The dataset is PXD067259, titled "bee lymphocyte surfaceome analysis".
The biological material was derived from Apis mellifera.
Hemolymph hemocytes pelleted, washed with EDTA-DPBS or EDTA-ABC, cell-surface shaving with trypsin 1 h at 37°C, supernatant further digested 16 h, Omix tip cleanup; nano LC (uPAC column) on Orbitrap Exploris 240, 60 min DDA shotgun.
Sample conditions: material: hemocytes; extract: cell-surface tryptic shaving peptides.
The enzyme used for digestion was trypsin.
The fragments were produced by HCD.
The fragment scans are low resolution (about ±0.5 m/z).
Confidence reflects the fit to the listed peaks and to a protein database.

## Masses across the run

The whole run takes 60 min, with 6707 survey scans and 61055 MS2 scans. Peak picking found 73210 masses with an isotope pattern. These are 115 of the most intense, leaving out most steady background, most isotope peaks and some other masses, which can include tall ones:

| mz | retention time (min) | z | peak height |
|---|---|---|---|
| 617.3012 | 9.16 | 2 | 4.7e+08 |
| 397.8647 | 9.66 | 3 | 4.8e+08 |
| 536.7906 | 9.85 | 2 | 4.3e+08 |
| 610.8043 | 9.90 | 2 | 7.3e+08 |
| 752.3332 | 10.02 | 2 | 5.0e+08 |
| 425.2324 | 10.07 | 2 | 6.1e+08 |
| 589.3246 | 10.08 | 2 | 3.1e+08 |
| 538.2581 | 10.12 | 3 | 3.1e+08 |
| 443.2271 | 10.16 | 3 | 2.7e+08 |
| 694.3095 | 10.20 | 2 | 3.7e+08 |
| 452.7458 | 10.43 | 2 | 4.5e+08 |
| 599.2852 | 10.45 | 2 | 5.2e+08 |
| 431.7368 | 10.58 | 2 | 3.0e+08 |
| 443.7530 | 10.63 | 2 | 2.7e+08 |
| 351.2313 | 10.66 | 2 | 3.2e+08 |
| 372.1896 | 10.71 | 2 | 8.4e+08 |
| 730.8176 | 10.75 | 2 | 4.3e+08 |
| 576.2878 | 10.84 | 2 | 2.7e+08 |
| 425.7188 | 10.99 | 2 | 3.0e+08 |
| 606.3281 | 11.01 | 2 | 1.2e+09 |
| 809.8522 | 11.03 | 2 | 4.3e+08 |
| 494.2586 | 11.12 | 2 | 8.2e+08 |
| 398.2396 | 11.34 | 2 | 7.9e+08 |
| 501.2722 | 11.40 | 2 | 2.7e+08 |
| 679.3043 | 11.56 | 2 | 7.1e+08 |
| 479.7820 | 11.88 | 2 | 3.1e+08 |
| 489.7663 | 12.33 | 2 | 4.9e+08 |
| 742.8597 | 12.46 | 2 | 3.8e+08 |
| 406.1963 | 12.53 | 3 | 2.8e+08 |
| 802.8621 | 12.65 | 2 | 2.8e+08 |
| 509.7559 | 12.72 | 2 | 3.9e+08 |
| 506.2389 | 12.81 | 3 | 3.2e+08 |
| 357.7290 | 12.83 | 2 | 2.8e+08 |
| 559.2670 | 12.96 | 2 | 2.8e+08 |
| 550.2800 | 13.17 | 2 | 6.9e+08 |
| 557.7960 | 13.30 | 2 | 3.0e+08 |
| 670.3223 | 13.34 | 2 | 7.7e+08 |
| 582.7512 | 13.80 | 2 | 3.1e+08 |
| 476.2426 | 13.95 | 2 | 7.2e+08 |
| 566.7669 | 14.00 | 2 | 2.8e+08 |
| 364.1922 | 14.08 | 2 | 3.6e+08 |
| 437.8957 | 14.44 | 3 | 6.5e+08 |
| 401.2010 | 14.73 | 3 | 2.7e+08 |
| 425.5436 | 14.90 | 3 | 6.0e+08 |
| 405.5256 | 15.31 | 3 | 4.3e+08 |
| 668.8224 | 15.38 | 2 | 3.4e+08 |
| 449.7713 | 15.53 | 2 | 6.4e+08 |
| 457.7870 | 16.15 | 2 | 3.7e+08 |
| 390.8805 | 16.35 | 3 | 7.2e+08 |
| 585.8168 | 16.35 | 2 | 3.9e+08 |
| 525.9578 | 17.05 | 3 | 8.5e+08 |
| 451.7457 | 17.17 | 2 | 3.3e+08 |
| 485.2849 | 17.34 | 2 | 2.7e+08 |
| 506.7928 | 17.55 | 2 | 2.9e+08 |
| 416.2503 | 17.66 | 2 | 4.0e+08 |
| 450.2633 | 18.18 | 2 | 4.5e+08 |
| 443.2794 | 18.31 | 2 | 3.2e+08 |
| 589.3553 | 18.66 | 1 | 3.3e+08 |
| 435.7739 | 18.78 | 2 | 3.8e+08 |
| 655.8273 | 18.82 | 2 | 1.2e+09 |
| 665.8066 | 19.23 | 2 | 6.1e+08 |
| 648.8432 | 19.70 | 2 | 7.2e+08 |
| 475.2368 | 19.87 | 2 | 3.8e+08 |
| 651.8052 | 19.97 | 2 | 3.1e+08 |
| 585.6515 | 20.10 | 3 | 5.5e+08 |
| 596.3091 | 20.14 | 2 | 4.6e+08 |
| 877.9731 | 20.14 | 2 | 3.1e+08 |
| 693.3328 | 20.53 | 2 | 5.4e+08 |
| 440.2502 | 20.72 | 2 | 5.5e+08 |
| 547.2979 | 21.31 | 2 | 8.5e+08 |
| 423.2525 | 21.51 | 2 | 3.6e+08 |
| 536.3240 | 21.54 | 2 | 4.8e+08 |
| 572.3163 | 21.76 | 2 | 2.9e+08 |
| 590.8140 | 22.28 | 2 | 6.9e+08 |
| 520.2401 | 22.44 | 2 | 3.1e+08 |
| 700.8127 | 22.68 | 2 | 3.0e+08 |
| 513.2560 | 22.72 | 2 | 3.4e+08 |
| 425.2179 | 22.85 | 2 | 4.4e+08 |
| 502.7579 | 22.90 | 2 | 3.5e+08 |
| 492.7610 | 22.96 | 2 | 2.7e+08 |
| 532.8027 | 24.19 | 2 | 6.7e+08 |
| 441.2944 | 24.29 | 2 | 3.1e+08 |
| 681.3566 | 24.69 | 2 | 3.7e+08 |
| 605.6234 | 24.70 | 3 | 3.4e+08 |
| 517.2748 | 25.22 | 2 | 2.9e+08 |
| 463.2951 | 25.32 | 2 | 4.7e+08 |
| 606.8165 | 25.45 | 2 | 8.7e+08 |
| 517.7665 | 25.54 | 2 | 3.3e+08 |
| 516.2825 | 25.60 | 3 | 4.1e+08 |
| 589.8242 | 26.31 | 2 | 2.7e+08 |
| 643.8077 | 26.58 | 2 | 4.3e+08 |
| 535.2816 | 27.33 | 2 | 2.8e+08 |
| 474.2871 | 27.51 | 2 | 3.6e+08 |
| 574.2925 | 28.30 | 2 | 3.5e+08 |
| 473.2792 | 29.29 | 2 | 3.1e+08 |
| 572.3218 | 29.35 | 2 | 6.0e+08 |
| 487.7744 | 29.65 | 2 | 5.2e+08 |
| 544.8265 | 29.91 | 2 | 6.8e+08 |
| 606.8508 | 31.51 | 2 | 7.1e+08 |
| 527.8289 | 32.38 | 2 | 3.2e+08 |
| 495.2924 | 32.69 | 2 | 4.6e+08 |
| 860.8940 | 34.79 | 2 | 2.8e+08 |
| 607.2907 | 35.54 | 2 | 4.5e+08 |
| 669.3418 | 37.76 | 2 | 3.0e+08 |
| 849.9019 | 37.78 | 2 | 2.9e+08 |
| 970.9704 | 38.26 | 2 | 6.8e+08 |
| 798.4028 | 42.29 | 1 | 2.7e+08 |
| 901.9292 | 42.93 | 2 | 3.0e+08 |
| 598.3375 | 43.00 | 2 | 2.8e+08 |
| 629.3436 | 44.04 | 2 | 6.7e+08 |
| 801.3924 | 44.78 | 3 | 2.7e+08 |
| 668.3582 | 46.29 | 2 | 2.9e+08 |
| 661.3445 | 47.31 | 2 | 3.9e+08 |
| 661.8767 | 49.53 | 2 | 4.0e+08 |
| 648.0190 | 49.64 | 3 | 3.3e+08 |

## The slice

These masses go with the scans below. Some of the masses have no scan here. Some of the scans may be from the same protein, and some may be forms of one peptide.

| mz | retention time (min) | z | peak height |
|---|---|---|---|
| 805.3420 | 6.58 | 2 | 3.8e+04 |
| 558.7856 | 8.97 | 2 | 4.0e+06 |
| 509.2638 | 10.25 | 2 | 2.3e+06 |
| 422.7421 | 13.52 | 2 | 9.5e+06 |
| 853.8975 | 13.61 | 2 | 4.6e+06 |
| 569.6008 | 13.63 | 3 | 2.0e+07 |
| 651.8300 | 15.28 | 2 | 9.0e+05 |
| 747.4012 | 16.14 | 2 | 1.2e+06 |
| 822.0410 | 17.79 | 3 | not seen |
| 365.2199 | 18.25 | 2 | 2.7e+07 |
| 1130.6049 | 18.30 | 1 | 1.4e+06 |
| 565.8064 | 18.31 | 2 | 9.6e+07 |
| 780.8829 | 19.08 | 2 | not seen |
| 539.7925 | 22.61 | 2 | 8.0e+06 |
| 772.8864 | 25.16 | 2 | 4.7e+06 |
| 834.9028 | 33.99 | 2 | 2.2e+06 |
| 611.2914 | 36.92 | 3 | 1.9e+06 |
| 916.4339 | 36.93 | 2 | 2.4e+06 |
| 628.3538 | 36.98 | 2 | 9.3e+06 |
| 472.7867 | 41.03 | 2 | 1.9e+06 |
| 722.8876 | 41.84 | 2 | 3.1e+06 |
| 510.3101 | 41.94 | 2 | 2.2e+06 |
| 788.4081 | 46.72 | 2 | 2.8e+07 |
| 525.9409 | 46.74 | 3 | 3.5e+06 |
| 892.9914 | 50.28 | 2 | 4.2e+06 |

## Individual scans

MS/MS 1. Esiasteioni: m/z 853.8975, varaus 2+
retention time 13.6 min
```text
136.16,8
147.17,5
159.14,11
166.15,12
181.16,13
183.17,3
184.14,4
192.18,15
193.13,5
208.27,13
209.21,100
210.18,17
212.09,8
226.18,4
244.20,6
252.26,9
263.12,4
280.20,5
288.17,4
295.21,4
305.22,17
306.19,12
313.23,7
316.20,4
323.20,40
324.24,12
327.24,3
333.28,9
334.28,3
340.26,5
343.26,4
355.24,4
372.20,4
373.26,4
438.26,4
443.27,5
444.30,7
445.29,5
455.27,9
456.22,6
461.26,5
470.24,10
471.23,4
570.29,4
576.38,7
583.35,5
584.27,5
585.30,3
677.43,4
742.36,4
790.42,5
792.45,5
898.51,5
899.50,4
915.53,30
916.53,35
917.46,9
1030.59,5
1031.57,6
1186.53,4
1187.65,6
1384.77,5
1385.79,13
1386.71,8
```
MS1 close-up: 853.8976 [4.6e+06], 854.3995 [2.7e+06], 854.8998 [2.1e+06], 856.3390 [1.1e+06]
Identified fragments: 147.17 -> y(1), 333.28 -> y(2), 461.26 -> y(3), 576.38 -> y(4), 915.53 -> y(7), 1030.59 -> y(8), 1186.53 -> y(10), 1384.77 -> y(12), 209.21 -> b(2), 323.20 -> b(3), 677.43 -> b(7), 792.45 -> b(8), 316.20 -> y(2)-17, 443.27 -> y(3)-18, 444.30 -> y(3)-17, 898.51 -> y(7)-17, 192.18 -> b(2)-17, 305.22 -> b(3)-18, 181.16 -> a(2), 295.21 -> a(3), 159.14 -> immonium W
Candidates:
* AHNPTGVDPNQDQWK	almost certain
Source protein: Aspartate aminotransferase (412675, A0A7M7R6C8)

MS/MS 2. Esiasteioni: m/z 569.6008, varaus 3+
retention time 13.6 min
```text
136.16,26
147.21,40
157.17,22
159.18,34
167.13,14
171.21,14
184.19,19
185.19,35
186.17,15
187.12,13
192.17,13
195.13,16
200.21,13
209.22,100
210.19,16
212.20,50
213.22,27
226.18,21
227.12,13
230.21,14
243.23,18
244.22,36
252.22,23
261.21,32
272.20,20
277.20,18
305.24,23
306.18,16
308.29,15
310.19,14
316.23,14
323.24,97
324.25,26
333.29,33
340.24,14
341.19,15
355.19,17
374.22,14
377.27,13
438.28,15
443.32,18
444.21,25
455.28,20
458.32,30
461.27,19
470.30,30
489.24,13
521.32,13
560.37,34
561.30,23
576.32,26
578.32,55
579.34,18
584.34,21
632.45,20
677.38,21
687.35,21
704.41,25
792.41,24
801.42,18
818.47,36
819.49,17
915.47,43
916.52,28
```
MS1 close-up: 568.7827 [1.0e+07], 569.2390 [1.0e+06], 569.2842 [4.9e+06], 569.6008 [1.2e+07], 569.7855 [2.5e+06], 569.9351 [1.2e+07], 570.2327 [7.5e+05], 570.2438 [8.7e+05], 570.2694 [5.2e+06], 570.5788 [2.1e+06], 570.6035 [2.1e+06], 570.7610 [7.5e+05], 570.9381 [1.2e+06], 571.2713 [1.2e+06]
Same neutral mass as scan 1, at another charge and at about the same time. Recurring here: scan 1's b(3), b(7), b(8), y(1), y(2), y(3), y(4) and y(7).
Identified fragments: 147.21 -> y(1), 333.29 -> y(2), 167.13 -> y(2)(2+), 461.27 -> y(3), 576.32 -> y(4), 704.41 -> y(5), 818.47 -> y(6), 915.47 -> y(7), 458.32 -> y(7)(2+), 209.22 -> b(2), 323.24 -> b(3), 521.32 -> b(5), 261.21 -> b(5)(2+), 578.32 -> b(6), 677.38 -> b(7), 792.41 -> b(8), 316.23 -> y(2)-17, 443.32 -> y(3)-18, 687.35 -> y(5)-17, 801.42 -> y(6)-17, 305.24 -> b(3)-18, 560.37 -> b(6)-18, 159.18 -> immonium W, 579.34 -> b(6) iso1, 819.49 -> y(6) iso1, 916.52 -> y(7) iso1
Candidates:
* AHNPTGVDPNQDQWK	almost certain
Source protein: Aspartate aminotransferase (412675, A0A7M7R6C8)

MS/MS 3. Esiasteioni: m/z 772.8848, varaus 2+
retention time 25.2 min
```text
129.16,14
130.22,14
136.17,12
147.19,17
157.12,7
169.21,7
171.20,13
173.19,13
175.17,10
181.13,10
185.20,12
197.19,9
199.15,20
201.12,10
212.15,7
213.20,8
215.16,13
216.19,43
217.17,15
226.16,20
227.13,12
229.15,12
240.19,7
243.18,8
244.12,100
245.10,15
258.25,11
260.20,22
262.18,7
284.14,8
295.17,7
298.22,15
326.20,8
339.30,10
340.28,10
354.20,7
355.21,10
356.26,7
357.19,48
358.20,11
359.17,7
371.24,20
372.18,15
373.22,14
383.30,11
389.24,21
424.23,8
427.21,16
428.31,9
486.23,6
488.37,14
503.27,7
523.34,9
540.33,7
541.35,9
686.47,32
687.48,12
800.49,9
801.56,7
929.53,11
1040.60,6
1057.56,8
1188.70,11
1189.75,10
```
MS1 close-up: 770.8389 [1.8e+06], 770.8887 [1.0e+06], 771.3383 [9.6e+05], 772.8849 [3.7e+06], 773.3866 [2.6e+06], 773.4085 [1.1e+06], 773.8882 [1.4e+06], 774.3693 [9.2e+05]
Identified fragments: 147.19 -> y(1), 260.20 -> y(2), 389.24 -> y(3), 488.37 -> y(4), 686.47 -> y(6), 800.49 -> y(7), 929.53 -> y(8), 1057.56 -> y(9), 1188.70 -> y(10), 244.12 -> b(2), 357.19 -> b(3), 129.16 -> y(1)-18, 243.18 -> y(2)-17, 371.24 -> y(3)-18, 226.16 -> b(2)-18, 339.30 -> b(3)-18, 340.28 -> b(3)-17, 216.19 -> a(2), 358.20 -> b(3) iso1, 687.48 -> y(6) iso1, 1189.75 -> y(10) iso1
Candidates:
* NEIMQENPTVEIK	almost certain
Source protein: Inactive hydroxysteroid dehydrogenase-like protein 1 isoform X1 (LOC410227, A0A7M7GUF2)

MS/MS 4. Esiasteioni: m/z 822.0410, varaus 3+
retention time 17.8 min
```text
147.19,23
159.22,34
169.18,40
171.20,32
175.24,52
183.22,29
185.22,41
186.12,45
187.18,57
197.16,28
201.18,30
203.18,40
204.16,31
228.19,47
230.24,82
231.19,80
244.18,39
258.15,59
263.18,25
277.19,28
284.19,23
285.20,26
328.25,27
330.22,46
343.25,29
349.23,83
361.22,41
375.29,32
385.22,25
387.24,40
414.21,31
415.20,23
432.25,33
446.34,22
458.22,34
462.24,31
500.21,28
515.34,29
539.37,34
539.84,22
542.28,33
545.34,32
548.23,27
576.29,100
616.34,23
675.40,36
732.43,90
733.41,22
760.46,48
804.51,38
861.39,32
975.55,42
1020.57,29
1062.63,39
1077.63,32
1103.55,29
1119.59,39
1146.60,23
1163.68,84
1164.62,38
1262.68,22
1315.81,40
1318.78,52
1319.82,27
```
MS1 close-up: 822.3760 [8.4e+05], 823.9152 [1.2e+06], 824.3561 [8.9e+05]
Identified fragments: 175.24 -> y(1), 576.29 -> y(5), 675.40 -> y(6), 732.43 -> y(7), 861.39 -> y(8), 975.55 -> y(9), 1062.63 -> y(10), 1163.68 -> y(11), 1262.68 -> y(12), 330.22 -> b(3), 458.22 -> b(4), 1103.55 -> b(10), 1146.60 -> y(11)-17, 203.18 -> a(2), 733.41 -> y(7) iso1, 1164.62 -> y(11) iso1
Candidates:
* TEVQDTNGEEVVTSNEGVGTNER	almost certain
Source protein: F-box-like/WD repeat-containing protein TBL1XR1 (LOC410184, A0A7M7R7H2)

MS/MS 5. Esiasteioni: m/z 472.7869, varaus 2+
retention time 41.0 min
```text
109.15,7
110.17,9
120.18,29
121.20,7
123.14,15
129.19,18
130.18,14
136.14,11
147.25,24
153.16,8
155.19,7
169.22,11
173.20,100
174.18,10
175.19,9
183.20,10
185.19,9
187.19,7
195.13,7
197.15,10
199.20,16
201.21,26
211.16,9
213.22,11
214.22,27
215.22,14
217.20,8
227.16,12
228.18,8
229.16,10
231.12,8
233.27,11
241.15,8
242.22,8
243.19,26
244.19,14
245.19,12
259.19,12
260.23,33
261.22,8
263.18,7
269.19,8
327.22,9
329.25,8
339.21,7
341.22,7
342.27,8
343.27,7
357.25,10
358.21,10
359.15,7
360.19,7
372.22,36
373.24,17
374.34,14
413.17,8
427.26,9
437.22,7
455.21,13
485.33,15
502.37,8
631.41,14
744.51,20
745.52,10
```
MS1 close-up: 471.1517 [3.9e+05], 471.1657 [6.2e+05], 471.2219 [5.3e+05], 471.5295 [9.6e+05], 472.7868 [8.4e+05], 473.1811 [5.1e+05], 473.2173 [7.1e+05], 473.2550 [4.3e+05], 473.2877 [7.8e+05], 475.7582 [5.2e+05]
Identified fragments: 147.25 -> y(1), 260.23 -> y(2), 502.37 -> y(4), 229.16 -> b(2), 342.27 -> b(3), 129.19 -> y(1)-18, 485.33 -> y(4)-17, 211.16 -> b(2)-18, 201.21 -> a(2)
Candidates:
* DILTELLK	highly likely

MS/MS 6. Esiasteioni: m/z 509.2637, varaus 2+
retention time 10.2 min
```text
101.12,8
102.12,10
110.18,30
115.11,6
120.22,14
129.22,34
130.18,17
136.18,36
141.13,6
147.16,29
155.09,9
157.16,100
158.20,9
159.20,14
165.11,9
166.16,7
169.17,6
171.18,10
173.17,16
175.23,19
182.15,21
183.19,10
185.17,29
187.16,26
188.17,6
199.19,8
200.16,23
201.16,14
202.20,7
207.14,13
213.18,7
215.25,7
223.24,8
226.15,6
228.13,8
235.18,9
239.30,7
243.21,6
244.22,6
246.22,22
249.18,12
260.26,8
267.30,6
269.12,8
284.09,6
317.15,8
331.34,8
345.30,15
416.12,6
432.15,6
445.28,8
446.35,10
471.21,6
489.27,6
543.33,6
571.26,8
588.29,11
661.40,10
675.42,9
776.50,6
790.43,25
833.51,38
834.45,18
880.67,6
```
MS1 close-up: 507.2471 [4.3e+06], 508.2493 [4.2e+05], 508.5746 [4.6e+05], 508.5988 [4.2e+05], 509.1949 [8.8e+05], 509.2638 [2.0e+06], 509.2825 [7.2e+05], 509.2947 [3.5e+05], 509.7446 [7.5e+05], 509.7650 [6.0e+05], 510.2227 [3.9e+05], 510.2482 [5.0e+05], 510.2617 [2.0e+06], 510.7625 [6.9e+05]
Identified fragments: 147.16 -> y(1), 246.22 -> y(2), 345.30 -> y(3), 661.40 -> y(6), 331.34 -> y(6)(2+), 776.50 -> y(7), 833.51 -> y(8), 185.17 -> b(2), 471.21 -> b(5), 129.22 -> y(1)-18, 228.13 -> y(2)-18, 157.16 -> a(2), 834.45 -> y(8) iso1
Candidates:
* ALGDNSDVVK	almost certain
Source protein: Aspartate aminotransferase (412675, A0A7M7R6C8)

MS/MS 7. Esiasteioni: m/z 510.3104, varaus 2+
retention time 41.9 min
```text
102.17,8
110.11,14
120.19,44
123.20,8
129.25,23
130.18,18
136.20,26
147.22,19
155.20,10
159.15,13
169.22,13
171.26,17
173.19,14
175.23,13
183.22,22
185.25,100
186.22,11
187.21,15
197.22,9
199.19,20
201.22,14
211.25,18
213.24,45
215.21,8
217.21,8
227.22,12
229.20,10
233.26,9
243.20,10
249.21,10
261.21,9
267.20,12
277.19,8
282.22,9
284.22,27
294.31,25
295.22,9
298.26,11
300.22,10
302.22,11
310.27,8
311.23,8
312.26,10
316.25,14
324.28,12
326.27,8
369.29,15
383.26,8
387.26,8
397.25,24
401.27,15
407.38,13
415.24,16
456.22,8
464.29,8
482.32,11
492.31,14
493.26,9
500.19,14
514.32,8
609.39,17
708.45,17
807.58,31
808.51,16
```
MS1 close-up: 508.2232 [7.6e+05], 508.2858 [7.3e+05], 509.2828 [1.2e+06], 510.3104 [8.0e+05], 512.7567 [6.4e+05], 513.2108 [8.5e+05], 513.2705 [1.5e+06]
Identified fragments: 147.22 -> y(1), 407.38 -> y(3), 609.39 -> y(5), 708.45 -> y(6), 807.58 -> y(7), 213.24 -> b(2), 312.26 -> b(3), 277.19 -> y(2)-17, 185.25 -> a(2), 284.22 -> a(3), 383.26 -> a(4), 294.31 -> b(3)-18 or y(2), 120.19 -> immonium F, 808.51 -> y(7) iso1
Candidates:
* VIVVSDLFK	almost certain
Source protein: Uncharacterized protein LOC551959 (LOC551959, A0A7M7RAF3)

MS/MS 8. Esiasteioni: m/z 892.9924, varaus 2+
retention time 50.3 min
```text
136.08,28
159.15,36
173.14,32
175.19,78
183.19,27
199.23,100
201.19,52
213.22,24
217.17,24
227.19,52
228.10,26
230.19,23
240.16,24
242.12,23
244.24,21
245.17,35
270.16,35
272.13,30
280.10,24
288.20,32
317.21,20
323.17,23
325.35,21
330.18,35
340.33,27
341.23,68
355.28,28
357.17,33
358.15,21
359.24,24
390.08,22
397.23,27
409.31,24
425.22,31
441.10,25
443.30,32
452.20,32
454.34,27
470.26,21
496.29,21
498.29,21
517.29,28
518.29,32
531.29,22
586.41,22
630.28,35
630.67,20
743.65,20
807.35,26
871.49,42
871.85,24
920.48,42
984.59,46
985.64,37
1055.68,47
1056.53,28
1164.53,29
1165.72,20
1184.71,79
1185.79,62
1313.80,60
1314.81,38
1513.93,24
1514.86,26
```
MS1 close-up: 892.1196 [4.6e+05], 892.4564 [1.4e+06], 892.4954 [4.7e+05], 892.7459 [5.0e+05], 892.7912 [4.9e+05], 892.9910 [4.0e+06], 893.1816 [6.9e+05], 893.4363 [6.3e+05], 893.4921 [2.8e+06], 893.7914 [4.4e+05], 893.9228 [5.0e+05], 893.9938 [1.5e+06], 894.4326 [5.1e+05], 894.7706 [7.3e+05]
Identified fragments: 175.19 -> y(1), 517.29 -> y(4), 630.28 -> y(5), 743.65 -> y(6), 871.49 -> y(7), 984.59 -> y(8), 1055.68 -> y(9), 1184.71 -> y(10), 1313.80 -> y(11), 1513.93 -> y(13), 159.15 -> b(2), 272.13 -> b(3), 359.24 -> b(4), 341.23 -> b(4)-18, 454.34 -> b(5)-18, 244.24 -> a(3), 985.64 -> y(8) iso1, 1056.53 -> y(9) iso1, 1185.79 -> y(10) iso1, 1314.81 -> y(11) iso1, 1514.86 -> y(13) iso1
Candidates:
* TGISLEEALQILNVER	almost certain
Source protein: Mitochondrial import inner membrane translocase subunit Tim16 (LOC102655673, A0A7M7GY69)

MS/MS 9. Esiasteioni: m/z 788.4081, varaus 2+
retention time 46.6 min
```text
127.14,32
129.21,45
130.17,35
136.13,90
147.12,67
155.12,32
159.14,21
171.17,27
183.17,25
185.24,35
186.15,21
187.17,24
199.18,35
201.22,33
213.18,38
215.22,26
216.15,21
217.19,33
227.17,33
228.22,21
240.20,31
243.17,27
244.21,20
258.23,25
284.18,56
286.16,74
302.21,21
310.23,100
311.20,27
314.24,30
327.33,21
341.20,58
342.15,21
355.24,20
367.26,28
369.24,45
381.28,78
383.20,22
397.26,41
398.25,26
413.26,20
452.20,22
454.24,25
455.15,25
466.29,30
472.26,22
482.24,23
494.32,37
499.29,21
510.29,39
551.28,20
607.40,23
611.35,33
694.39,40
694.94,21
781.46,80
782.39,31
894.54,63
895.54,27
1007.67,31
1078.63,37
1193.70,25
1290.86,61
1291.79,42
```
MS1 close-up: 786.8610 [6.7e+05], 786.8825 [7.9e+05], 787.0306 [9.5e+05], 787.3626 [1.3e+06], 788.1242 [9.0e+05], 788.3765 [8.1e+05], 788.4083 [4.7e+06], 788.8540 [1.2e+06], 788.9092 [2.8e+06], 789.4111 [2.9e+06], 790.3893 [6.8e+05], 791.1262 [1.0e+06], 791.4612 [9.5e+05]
Identified fragments: 147.12 -> y(1), 310.23 -> y(2), 381.28 -> y(3), 510.29 -> y(4), 611.35 -> y(5), 781.46 -> y(7), 894.54 -> y(8), 1007.67 -> y(9), 1078.63 -> y(10), 1193.70 -> y(11), 1290.86 -> y(12), 694.39 -> y(13)(2+), 286.16 -> b(3), 383.20 -> b(4), 129.21 -> y(1)-18, 171.17 -> b(2)-18, 551.28 -> b(6)-18, 258.23 -> a(3), 355.24 -> a(4), 136.13 -> immonium Y, 782.39 -> y(7) iso1, 895.54 -> y(8) iso1, 1291.79 -> y(12) iso1
Candidates:
* MGPPDAILGLTEAYK	almost certain
Source protein: Aspartate aminotransferase (412675, A0A7M7R6C8)

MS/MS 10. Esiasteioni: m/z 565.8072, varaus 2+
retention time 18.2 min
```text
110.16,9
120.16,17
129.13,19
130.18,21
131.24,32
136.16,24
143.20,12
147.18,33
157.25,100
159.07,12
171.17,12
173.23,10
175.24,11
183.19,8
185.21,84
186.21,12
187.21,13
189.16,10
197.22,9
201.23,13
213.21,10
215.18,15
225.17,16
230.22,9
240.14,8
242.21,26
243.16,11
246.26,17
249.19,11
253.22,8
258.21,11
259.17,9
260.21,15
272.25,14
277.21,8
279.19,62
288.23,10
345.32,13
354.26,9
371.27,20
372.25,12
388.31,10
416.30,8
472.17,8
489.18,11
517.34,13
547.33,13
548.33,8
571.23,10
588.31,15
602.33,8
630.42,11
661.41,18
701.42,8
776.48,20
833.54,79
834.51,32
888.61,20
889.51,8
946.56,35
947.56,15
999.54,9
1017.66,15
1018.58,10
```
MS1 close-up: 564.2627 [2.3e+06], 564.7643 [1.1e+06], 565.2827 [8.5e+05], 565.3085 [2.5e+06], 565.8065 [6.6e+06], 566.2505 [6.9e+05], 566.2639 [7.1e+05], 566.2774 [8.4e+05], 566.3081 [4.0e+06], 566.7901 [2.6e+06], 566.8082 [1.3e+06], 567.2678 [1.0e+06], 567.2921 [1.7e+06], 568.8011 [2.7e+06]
Relative to scan 6, this peptide measures about 113.09 Da heavier. The peaks in common include that scan's y(1), y(2), y(3), y(6), y(7) and y(8).
Identified fragments: 147.18 -> y(1), 246.26 -> y(2), 345.32 -> y(3), 547.33 -> y(5), 661.41 -> y(6), 776.48 -> y(7), 833.54 -> y(8), 946.56 -> y(9), 1017.66 -> y(10), 185.21 -> b(2), 129.13 -> y(1)-18, 130.18 -> y(1)-17, 999.54 -> y(10)-18, 157.25 -> a(2), 834.51 -> y(8) iso1, 947.56 -> y(9) iso1, 1018.58 -> y(10) iso1
Candidates:
* LALGDNSDVVK	almost certain
Source protein: Aspartate aminotransferase (412675, A0A7M7R6C8)

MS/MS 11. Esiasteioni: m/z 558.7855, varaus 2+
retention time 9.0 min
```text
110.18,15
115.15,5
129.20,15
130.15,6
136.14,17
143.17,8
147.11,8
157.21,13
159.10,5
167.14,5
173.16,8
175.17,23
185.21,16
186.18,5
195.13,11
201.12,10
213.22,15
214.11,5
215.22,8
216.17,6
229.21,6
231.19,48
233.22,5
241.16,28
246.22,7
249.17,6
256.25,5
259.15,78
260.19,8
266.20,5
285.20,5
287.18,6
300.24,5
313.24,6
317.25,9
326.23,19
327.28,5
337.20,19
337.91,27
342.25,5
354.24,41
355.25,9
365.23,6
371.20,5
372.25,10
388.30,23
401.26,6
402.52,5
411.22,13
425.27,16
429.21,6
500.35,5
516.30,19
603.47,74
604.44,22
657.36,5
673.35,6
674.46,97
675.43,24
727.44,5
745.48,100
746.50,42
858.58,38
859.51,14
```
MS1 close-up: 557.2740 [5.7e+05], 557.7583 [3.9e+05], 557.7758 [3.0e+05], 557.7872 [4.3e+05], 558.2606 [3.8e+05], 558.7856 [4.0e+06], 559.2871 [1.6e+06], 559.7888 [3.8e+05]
Identified fragments: 175.17 -> y(1), 246.22 -> y(2), 317.25 -> y(3), 388.30 -> y(4), 516.30 -> y(5), 603.47 -> y(6), 674.46 -> y(7), 337.91 -> y(7)(2+), 745.48 -> y(8), 858.58 -> y(9), 259.15 -> b(2), 372.25 -> b(3), 157.21 -> y(1)-18, 229.21 -> y(2)-17, 300.24 -> y(3)-17, 371.20 -> y(4)-17, 657.36 -> y(7)-17, 727.44 -> y(8)-18, 241.16 -> b(2)-18, 354.24 -> b(3)-18, 425.27 -> b(4)-18, 231.19 -> a(2), 355.25 -> b(3)-18 iso1, 604.44 -> y(6) iso1, 675.43 -> y(7) iso1, 746.50 -> y(8) iso1, 859.51 -> y(9) iso1
Candidates:
* EEIAASQAAAR	almost certain
Source protein: Mitochondrial import inner membrane translocase subunit Tim16 (LOC102655673, A0A7M7GY69)

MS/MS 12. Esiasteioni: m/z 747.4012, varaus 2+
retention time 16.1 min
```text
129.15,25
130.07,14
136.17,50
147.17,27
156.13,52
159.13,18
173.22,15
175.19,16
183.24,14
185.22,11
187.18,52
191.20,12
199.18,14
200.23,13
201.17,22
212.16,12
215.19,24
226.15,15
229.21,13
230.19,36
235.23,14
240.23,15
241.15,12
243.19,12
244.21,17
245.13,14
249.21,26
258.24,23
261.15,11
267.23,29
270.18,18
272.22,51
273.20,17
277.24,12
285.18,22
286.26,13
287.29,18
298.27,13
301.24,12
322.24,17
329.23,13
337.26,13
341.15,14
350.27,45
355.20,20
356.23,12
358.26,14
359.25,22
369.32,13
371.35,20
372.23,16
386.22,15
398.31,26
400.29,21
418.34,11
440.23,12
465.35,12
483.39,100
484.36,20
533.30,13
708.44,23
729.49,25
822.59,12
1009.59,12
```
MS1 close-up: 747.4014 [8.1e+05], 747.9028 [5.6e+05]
Identified fragments: 147.17 -> y(1), 386.22 -> y(4), 483.39 -> y(5), 708.44 -> y(7), 822.59 -> y(8), 215.19 -> b(2), 129.15 -> y(1)-18, 201.17 -> y(2)-17, 272.22 -> y(3)-17, 465.35 -> y(5)-18, 298.27 -> b(3)-18, 187.18 -> a(2), 484.36 -> y(5) iso1
Candidates:
* TLTQEVNPQPPAAK	highly likely
Source protein: non-specific serine/threonine protein kinase (LOC413504, A0A7M7MP79)

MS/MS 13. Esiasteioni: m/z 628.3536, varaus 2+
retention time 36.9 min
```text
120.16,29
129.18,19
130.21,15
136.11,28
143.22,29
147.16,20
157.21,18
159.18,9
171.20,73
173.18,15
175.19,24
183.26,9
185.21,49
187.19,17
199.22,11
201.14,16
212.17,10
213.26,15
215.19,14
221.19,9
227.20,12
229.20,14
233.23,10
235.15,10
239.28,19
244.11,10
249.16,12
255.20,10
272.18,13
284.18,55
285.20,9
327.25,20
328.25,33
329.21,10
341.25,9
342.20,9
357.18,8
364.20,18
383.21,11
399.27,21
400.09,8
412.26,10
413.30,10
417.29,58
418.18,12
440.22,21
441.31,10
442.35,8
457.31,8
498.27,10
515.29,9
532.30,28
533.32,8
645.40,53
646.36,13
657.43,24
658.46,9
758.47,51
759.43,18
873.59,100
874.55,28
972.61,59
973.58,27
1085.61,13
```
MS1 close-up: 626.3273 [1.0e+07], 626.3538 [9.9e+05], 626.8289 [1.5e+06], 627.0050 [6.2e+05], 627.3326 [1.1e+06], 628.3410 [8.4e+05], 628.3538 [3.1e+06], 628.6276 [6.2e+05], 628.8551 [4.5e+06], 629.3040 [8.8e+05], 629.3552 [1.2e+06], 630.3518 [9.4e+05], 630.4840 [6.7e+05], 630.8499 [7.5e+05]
Identified fragments: none made
Candidates: unknown

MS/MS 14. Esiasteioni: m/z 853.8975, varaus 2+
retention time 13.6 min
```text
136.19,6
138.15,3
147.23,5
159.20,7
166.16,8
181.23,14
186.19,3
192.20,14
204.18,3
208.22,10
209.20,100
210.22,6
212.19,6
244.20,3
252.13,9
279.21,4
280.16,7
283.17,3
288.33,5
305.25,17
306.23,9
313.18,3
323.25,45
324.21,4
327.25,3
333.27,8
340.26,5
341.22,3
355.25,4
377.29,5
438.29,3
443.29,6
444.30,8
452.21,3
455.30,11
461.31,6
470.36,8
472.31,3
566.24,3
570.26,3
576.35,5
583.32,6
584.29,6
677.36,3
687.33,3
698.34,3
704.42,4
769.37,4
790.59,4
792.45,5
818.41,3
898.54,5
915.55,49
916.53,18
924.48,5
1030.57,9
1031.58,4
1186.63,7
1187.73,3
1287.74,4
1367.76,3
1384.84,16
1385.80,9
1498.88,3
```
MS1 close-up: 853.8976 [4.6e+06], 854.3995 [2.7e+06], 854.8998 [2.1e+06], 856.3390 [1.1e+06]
The same precursor as scan 1 and at about the same time. Recurring here: that scan's y(1), y(2), y(3), y(4), y(7), y(8), y(10) and y(12).
Identified fragments: 147.23 -> y(1), 333.27 -> y(2), 461.31 -> y(3), 576.35 -> y(4), 704.42 -> y(5), 915.55 -> y(7), 1030.57 -> y(8), 1186.63 -> y(10), 1287.74 -> y(11), 1384.84 -> y(12), 1498.88 -> y(13), 209.20 -> b(2), 323.25 -> b(3), 677.36 -> b(7), 792.45 -> b(8), 443.29 -> y(3)-18, 444.30 -> y(3)-17, 687.33 -> y(5)-17, 898.54 -> y(7)-17, 1367.76 -> y(12)-17, 192.20 -> b(2)-17, 305.25 -> b(3)-18, 181.23 -> a(2), 159.20 -> immonium W, 916.53 -> y(7) iso1, 1031.58 -> y(8) iso1, 1187.73 -> y(10) iso1, 1385.80 -> y(12) iso1
Candidates:
* AHNPTGVDPNQDQWK	almost certain
Source protein: Aspartate aminotransferase (412675, A0A7M7R6C8)

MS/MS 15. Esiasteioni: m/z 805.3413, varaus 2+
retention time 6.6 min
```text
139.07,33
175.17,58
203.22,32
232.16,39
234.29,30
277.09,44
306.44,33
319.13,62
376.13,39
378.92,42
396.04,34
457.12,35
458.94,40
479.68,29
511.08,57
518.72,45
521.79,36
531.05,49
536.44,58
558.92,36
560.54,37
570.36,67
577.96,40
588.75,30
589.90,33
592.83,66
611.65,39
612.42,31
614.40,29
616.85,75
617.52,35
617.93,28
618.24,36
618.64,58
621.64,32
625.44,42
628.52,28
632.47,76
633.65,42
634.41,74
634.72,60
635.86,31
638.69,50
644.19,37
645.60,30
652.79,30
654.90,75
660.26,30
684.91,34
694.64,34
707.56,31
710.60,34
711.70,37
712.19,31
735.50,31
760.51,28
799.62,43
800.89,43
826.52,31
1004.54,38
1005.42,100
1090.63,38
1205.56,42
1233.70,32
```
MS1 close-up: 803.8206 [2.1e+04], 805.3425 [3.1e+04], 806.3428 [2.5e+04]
Identified fragments: 175.17 -> y(1), 232.16 -> y(2), 319.13 -> y(3), 376.13 -> y(4), 632.47 -> y(6), 760.51 -> y(7), 1004.54 -> y(9), 616.85 -> y(11)(2+), 614.40 -> y(6)-18, 203.22 -> a(2), 633.65 -> y(6) iso1
Candidates:
* TEM[Oxidation]EVDEQQQGSGR	highly likely
Source protein: F-box-like/WD repeat-containing protein TBL1XR1 (LOC410184, A0A7M7R7H2)

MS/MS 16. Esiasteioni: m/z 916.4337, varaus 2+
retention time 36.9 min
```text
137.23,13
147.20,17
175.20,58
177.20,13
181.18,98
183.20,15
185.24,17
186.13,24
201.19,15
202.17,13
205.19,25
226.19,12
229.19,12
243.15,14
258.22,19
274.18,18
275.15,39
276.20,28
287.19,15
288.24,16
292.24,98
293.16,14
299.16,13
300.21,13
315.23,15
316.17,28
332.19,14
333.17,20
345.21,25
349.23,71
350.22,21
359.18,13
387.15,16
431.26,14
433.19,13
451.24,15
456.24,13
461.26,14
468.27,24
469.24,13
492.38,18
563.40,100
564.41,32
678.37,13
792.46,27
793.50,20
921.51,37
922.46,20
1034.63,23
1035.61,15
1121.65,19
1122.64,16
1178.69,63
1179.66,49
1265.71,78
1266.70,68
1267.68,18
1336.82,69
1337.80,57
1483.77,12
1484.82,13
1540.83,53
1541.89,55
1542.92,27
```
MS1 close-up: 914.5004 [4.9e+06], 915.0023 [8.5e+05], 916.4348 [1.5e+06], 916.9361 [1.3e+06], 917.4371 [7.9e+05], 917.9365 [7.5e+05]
Identified fragments: 175.20 -> y(1), 345.21 -> y(3), 492.38 -> y(4), 563.40 -> y(5), 678.37 -> y(6), 792.46 -> y(7), 921.51 -> y(8), 461.26 -> y(8)(2+), 1034.63 -> y(9), 1121.65 -> y(10), 1178.69 -> y(11), 1265.71 -> y(12), 1336.82 -> y(13), 1483.77 -> y(14), 1540.83 -> y(15), 292.24 -> b(2), 349.23 -> b(3), 275.15 -> b(2)-17, 332.19 -> b(3)-17, 468.27 -> a(4), 274.18 -> b(2)-18 or y(2), 350.22 -> b(3) iso1, 564.41 -> y(5) iso1, 922.46 -> y(8) iso1, 1035.61 -> y(9) iso1, 1122.64 -> y(10) iso1, 1179.66 -> y(11) iso1, 1266.70 -> y(12) iso1, 1337.80 -> y(13) iso1, 1484.82 -> y(14) iso1, 1541.89 -> y(15) iso1
Candidates:
* YQGFASGSLENDAFAVR	almost certain
Source protein: Aspartate aminotransferase (412675, A0A7M7R6C8)

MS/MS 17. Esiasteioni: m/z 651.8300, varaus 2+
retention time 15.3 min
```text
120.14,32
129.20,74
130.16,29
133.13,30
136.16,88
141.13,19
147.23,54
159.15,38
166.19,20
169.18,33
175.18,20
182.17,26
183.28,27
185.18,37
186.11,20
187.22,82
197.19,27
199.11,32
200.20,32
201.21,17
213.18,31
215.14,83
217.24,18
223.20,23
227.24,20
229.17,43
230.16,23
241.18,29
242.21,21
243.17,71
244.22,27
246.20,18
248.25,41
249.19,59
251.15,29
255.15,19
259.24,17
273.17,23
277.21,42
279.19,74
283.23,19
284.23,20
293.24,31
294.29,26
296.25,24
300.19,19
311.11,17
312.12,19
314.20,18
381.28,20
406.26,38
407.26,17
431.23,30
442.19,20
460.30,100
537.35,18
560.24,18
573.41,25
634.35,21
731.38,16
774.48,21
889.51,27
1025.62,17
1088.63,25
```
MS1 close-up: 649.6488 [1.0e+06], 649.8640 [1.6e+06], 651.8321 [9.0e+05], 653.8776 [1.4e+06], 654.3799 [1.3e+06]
Identified fragments: 147.23 -> y(1), 248.25 -> y(2), 460.30 -> y(4), 573.41 -> y(5), 159.15 -> b(2), 273.17 -> b(3), 431.23 -> b(5), 129.20 -> y(1)-18, 141.13 -> b(2)-18, 255.15 -> b(3)-18
Candidates:
* GTNASAVEIPDTK	almost certain
Source protein: F-box-like/WD repeat-containing protein TBL1XR1 (LOC410184, A0A7M7R7H2)

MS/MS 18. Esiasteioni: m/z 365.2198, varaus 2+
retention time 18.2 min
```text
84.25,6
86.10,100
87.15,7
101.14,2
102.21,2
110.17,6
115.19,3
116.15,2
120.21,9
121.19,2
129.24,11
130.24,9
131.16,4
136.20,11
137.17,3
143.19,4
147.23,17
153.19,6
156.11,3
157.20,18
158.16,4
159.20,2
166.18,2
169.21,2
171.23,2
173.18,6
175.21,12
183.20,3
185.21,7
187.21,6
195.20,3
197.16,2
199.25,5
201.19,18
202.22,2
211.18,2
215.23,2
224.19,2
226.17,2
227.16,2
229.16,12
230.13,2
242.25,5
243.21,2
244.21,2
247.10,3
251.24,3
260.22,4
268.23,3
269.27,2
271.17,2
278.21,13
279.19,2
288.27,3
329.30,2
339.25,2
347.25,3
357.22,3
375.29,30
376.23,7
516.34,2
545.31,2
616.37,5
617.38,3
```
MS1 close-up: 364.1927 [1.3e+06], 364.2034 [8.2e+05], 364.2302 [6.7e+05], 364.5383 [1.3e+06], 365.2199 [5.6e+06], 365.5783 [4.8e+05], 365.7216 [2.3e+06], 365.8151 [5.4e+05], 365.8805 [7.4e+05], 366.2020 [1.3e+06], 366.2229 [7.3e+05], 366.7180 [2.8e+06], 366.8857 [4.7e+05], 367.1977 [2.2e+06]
Identified fragments: 147.23 -> y(1), 278.21 -> y(2), 375.29 -> y(3), 616.37 -> y(6), 185.21 -> b(2), 242.25 -> b(3), 129.24 -> y(1)-18, 260.22 -> y(2)-18, 357.22 -> y(3)-18, 157.20 -> a(2), 376.23 -> y(3) iso1
Candidates:
* LAGLPMK	almost certain
Source protein: Aspartate aminotransferase (412675, A0A7M7R6C8)

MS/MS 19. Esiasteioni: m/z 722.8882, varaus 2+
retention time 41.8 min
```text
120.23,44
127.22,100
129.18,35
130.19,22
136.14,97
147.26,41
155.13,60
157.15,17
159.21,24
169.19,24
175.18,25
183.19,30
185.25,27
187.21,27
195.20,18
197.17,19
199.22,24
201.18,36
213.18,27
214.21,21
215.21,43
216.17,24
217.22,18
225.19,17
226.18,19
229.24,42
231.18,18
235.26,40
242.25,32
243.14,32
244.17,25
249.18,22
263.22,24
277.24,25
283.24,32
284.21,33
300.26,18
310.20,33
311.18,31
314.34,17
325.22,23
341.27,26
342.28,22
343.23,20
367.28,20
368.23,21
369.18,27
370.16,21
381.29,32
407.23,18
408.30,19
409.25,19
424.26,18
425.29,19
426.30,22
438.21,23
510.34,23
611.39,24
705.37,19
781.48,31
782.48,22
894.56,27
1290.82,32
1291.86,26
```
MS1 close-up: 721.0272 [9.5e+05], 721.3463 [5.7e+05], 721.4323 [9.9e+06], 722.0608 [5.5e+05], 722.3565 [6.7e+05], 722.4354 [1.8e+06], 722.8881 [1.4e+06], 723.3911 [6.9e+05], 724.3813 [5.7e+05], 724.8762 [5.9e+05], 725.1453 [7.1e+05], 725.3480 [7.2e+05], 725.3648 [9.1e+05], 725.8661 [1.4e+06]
Relative to scan 9, the neutral mass is about 131.04 Da lighter. Shared peaks include that scan's y(1), y(2), y(3), y(4), y(5), y(7), y(8) and y(12). Moved by the same mass: scan 9's b(3) to 155.13 (b(2) here).
Identified fragments: 147.26 -> y(1), 310.20 -> y(2), 381.29 -> y(3), 510.34 -> y(4), 611.39 -> y(5), 781.48 -> y(7), 894.56 -> y(8), 1290.82 -> y(12), 155.13 -> b(2), 367.28 -> b(4), 438.21 -> b(5), 129.18 -> y(1)-18, 127.22 -> a(2), 136.14 -> immonium Y, 1291.86 -> y(12) iso1
Candidates:
* GPPDAILGLTEAYK	almost certain
Source protein: Aspartate aminotransferase (412675, A0A7M7R6C8)

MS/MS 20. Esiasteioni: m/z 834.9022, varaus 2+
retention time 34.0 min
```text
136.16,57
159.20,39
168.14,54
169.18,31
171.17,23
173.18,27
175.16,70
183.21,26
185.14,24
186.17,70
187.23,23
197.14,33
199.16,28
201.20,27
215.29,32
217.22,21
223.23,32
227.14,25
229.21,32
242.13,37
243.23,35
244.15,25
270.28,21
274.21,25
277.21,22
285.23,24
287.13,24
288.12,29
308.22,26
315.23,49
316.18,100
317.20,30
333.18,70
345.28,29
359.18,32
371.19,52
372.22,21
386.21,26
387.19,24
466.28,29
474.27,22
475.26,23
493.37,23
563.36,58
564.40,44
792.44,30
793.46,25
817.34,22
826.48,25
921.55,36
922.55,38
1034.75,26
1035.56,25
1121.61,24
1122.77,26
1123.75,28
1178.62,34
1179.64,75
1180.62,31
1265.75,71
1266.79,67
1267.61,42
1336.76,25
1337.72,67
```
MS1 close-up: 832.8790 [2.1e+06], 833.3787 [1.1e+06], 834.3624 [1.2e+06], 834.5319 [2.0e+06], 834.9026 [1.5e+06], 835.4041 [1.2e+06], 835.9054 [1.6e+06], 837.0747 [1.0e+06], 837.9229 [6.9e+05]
Against scan 16, this peptide measures about 163.06 Da lighter. Recurring here: that scan's y(3), y(5), y(7), y(8), y(10), y(11), y(12) and y(13). Shifted by that mass: that scan's b(3) to 186.17 (b(2) here).
Identified fragments: 175.16 -> y(1), 274.21 -> y(2), 345.28 -> y(3), 563.36 -> y(5), 792.44 -> y(7), 921.55 -> y(8), 1121.61 -> y(10), 1178.62 -> y(11), 1265.75 -> y(12), 1336.76 -> y(13), 186.17 -> b(2), 333.18 -> b(3), 475.26 -> y(4)-17, 168.14 -> b(2)-18, 315.23 -> b(3)-18, 316.18 -> b(3)-17, 386.21 -> b(4)-18, 474.27 -> b(5)-17 or y(4)-18, 1266.79 -> y(12) iso1
Candidates:
* QGFASGSLENDAFAVR	almost certain
Source protein: Aspartate aminotransferase (412675, A0A7M7R6C8)

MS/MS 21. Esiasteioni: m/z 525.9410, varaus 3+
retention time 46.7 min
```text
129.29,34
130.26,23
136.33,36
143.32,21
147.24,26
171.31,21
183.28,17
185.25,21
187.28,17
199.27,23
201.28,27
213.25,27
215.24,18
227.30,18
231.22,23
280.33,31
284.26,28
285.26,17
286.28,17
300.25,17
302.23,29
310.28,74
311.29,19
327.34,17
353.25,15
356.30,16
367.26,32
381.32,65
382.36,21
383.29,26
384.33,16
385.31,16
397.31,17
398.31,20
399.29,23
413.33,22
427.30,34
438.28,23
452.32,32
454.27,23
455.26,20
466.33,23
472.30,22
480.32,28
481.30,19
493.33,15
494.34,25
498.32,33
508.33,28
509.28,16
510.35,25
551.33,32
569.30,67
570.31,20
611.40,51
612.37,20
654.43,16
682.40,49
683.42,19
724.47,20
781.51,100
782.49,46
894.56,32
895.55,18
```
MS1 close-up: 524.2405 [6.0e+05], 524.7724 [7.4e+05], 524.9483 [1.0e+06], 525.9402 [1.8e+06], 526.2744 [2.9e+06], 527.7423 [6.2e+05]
The same neutral mass as scan 9, in a different charge state and at about the same time. The peaks in common include that scan's b(4), y(1), y(2), y(3), y(4), y(5), y(7) and y(8).
Identified fragments: 147.24 -> y(1), 310.28 -> y(2), 381.32 -> y(3), 510.35 -> y(4), 611.40 -> y(5), 724.47 -> y(6), 781.51 -> y(7), 894.56 -> y(8), 383.29 -> b(4), 498.32 -> b(5), 569.30 -> b(6), 682.40 -> b(7), 398.31 -> b(8)(2+), 129.29 -> y(1)-18, 493.33 -> y(4)-17, 480.32 -> b(5)-18, 551.33 -> b(6)-18, 136.33 -> immonium Y, 382.36 -> y(3) iso1, 570.31 -> b(6) iso1, 612.37 -> y(5) iso1, 683.42 -> b(7) iso1, 782.49 -> y(7) iso1, 895.55 -> y(8) iso1
Candidates:
* MGPPDAILGLTEAYK	almost certain
Source protein: Aspartate aminotransferase (412675, A0A7M7R6C8)

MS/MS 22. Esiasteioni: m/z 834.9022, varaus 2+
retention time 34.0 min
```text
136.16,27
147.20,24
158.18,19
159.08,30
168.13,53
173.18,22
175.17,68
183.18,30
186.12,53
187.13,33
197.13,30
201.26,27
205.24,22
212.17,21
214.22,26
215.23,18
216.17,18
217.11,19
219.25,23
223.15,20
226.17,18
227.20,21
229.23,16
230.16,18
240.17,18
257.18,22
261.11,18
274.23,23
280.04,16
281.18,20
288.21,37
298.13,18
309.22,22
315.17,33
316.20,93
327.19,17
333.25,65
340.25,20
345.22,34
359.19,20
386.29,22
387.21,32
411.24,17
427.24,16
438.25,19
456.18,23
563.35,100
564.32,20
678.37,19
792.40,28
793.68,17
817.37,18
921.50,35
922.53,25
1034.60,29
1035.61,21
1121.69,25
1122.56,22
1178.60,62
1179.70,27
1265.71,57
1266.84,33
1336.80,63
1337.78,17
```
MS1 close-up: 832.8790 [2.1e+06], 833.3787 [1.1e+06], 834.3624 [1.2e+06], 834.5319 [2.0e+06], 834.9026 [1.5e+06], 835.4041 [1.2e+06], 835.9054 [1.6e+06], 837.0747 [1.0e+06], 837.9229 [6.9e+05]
The same precursor as scan 20 and at about the same time. The peaks in common include scan 20's y(3), y(5), y(7), y(8), y(10), y(11), y(12) and y(13).
Identified fragments: 175.17 -> y(1), 274.23 -> y(2), 345.22 -> y(3), 563.35 -> y(5), 678.37 -> y(6), 792.40 -> y(7), 921.50 -> y(8), 1034.60 -> y(9), 1121.69 -> y(10), 1178.60 -> y(11), 1265.71 -> y(12), 1336.80 -> y(13), 186.12 -> b(2), 333.25 -> b(3), 257.18 -> y(2)-17, 327.19 -> y(3)-18, 168.13 -> b(2)-18, 315.17 -> b(3)-18, 316.20 -> b(3)-17, 386.29 -> b(4)-18, 387.21 -> b(4)-17, 158.18 -> a(2) or y(1)-17, 564.32 -> y(5) iso1, 922.53 -> y(8) iso1, 1035.61 -> y(9) iso1, 1122.56 -> y(10) iso1, 1179.70 -> y(11) iso1, 1266.84 -> y(12) iso1, 1337.78 -> y(13) iso1
Candidates:
* QGFASGSLENDAFAVR	almost certain
Source protein: Aspartate aminotransferase (412675, A0A7M7R6C8)

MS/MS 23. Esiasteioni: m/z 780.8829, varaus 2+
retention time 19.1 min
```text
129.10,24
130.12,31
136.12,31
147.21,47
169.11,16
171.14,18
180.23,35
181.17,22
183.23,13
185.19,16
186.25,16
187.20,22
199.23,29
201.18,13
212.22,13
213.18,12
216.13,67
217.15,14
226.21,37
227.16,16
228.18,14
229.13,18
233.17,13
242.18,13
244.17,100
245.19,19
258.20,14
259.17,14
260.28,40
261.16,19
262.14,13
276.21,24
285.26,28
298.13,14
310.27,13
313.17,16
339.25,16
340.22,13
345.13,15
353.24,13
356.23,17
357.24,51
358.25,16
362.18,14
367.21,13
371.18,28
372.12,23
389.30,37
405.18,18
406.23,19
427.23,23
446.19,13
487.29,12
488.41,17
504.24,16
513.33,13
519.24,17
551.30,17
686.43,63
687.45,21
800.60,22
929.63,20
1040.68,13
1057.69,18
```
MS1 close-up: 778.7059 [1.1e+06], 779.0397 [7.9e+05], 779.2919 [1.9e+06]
Against scan 3, the neutral mass is about 16.00 Da heavier. Shared peaks include scan 3's y(1), y(2), y(3), y(4), y(6), y(7), y(8) and y(9).
Identified fragments: 147.21 -> y(1), 260.28 -> y(2), 389.30 -> y(3), 488.41 -> y(4), 686.43 -> y(6), 800.60 -> y(7), 929.63 -> y(8), 1057.69 -> y(9), 244.17 -> b(2), 357.24 -> b(3), 504.24 -> b(4), 129.10 -> y(1)-18, 130.12 -> y(1)-17, 242.18 -> y(2)-18, 226.21 -> b(2)-18, 339.25 -> b(3)-18, 487.29 -> b(4)-17, 216.13 -> a(2), 358.25 -> b(3) iso1, 687.45 -> y(6) iso1
Candidates:
* NEIM[Oxidation]QENPTVEIK	almost certain
Source protein: Inactive hydroxysteroid dehydrogenase-like protein 1 isoform X1 (LOC410227, A0A7M7GUF2)

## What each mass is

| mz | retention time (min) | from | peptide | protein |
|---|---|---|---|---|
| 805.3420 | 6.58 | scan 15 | TEM[Oxidation]EVDEQQQGSGR | F-box-like/WD repeat-containing protein TBL1XR1 (A0A7M7R7H2) |
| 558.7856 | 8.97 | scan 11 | EEIAASQAAAR | Mitochondrial import inner membrane translocase subunit Tim16 (A0A7M7GY69) |
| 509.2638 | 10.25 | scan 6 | ALGDNSDVVK | Aspartate aminotransferase (A0A7M7R6C8) |
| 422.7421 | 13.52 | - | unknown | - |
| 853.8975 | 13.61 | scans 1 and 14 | AHNPTGVDPNQDQWK | Aspartate aminotransferase (A0A7M7R6C8) |
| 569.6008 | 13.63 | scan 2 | AHNPTGVDPNQDQWK | Aspartate aminotransferase (A0A7M7R6C8) |
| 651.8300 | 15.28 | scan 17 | GTNASAVEIPDTK | F-box-like/WD repeat-containing protein TBL1XR1 (A0A7M7R7H2) |
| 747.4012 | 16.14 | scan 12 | TLTQEVNPQPPAAK | non-specific serine/threonine protein kinase (A0A7M7MP79) |
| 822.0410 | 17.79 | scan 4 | TEVQDTNGEEVVTSNEGVGTNER | F-box-like/WD repeat-containing protein TBL1XR1 (A0A7M7R7H2) |
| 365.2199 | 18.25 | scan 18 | LAGLPMK | Aspartate aminotransferase (A0A7M7R6C8) |
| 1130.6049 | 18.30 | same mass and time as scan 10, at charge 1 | LALGDNSDVVK | Aspartate aminotransferase (A0A7M7R6C8) |
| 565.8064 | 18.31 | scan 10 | LALGDNSDVVK | Aspartate aminotransferase (A0A7M7R6C8) |
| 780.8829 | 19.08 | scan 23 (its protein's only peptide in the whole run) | NEIM[Oxidation]QENPTVEIK | Inactive hydroxysteroid dehydrogenase-like protein 1 isoform X1 (A0A7M7GUF2) (rests on one peptide) |
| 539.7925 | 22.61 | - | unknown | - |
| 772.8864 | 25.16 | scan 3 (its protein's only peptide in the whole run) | NEIMQENPTVEIK | Inactive hydroxysteroid dehydrogenase-like protein 1 isoform X1 (A0A7M7GUF2) (rests on one peptide) |
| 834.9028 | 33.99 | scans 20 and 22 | QGFASGSLENDAFAVR | Aspartate aminotransferase (A0A7M7R6C8) |
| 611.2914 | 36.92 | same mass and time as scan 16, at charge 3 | YQGFASGSLENDAFAVR | Aspartate aminotransferase (A0A7M7R6C8) |
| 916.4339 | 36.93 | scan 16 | YQGFASGSLENDAFAVR | Aspartate aminotransferase (A0A7M7R6C8) |
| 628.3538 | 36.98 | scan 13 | unknown | - |
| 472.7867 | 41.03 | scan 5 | DILTELLK | - |
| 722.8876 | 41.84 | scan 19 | GPPDAILGLTEAYK | Aspartate aminotransferase (A0A7M7R6C8) |
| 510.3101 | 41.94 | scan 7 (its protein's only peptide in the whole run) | VIVVSDLFK | Uncharacterized protein LOC551959 (A0A7M7RAF3) (rests on one peptide) |
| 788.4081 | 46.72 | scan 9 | MGPPDAILGLTEAYK | Aspartate aminotransferase (A0A7M7R6C8) |
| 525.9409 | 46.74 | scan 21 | MGPPDAILGLTEAYK | Aspartate aminotransferase (A0A7M7R6C8) |
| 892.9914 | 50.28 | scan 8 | TGISLEEALQILNVER | Mitochondrial import inner membrane translocase subunit Tim16 (A0A7M7GY69) |

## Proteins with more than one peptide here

- Scans 1, 2, 6, 9, 10, 14, 16, 18, 19, 20, 21 and 22: 8 peptides of Aspartate aminotransferase (412675, A0A7M7R6C8). These scans cover residues 37-51, 111-121, 170-176, 212-226 and 245-261 of its 429 residues.
- Scans 4, 15 and 17: 3 peptides of F-box-like/WD repeat-containing protein TBL1XR1 (LOC410184, A0A7M7R7H2). These scans cover residues 106-128 and 133-159 of its 512 residues.
- Scans 8 and 11: 2 peptides of Mitochondrial import inner membrane translocase subunit Tim16 (LOC102655673, A0A7M7GY69). These scans cover residues 26-36 and 54-69 of its 132 residues.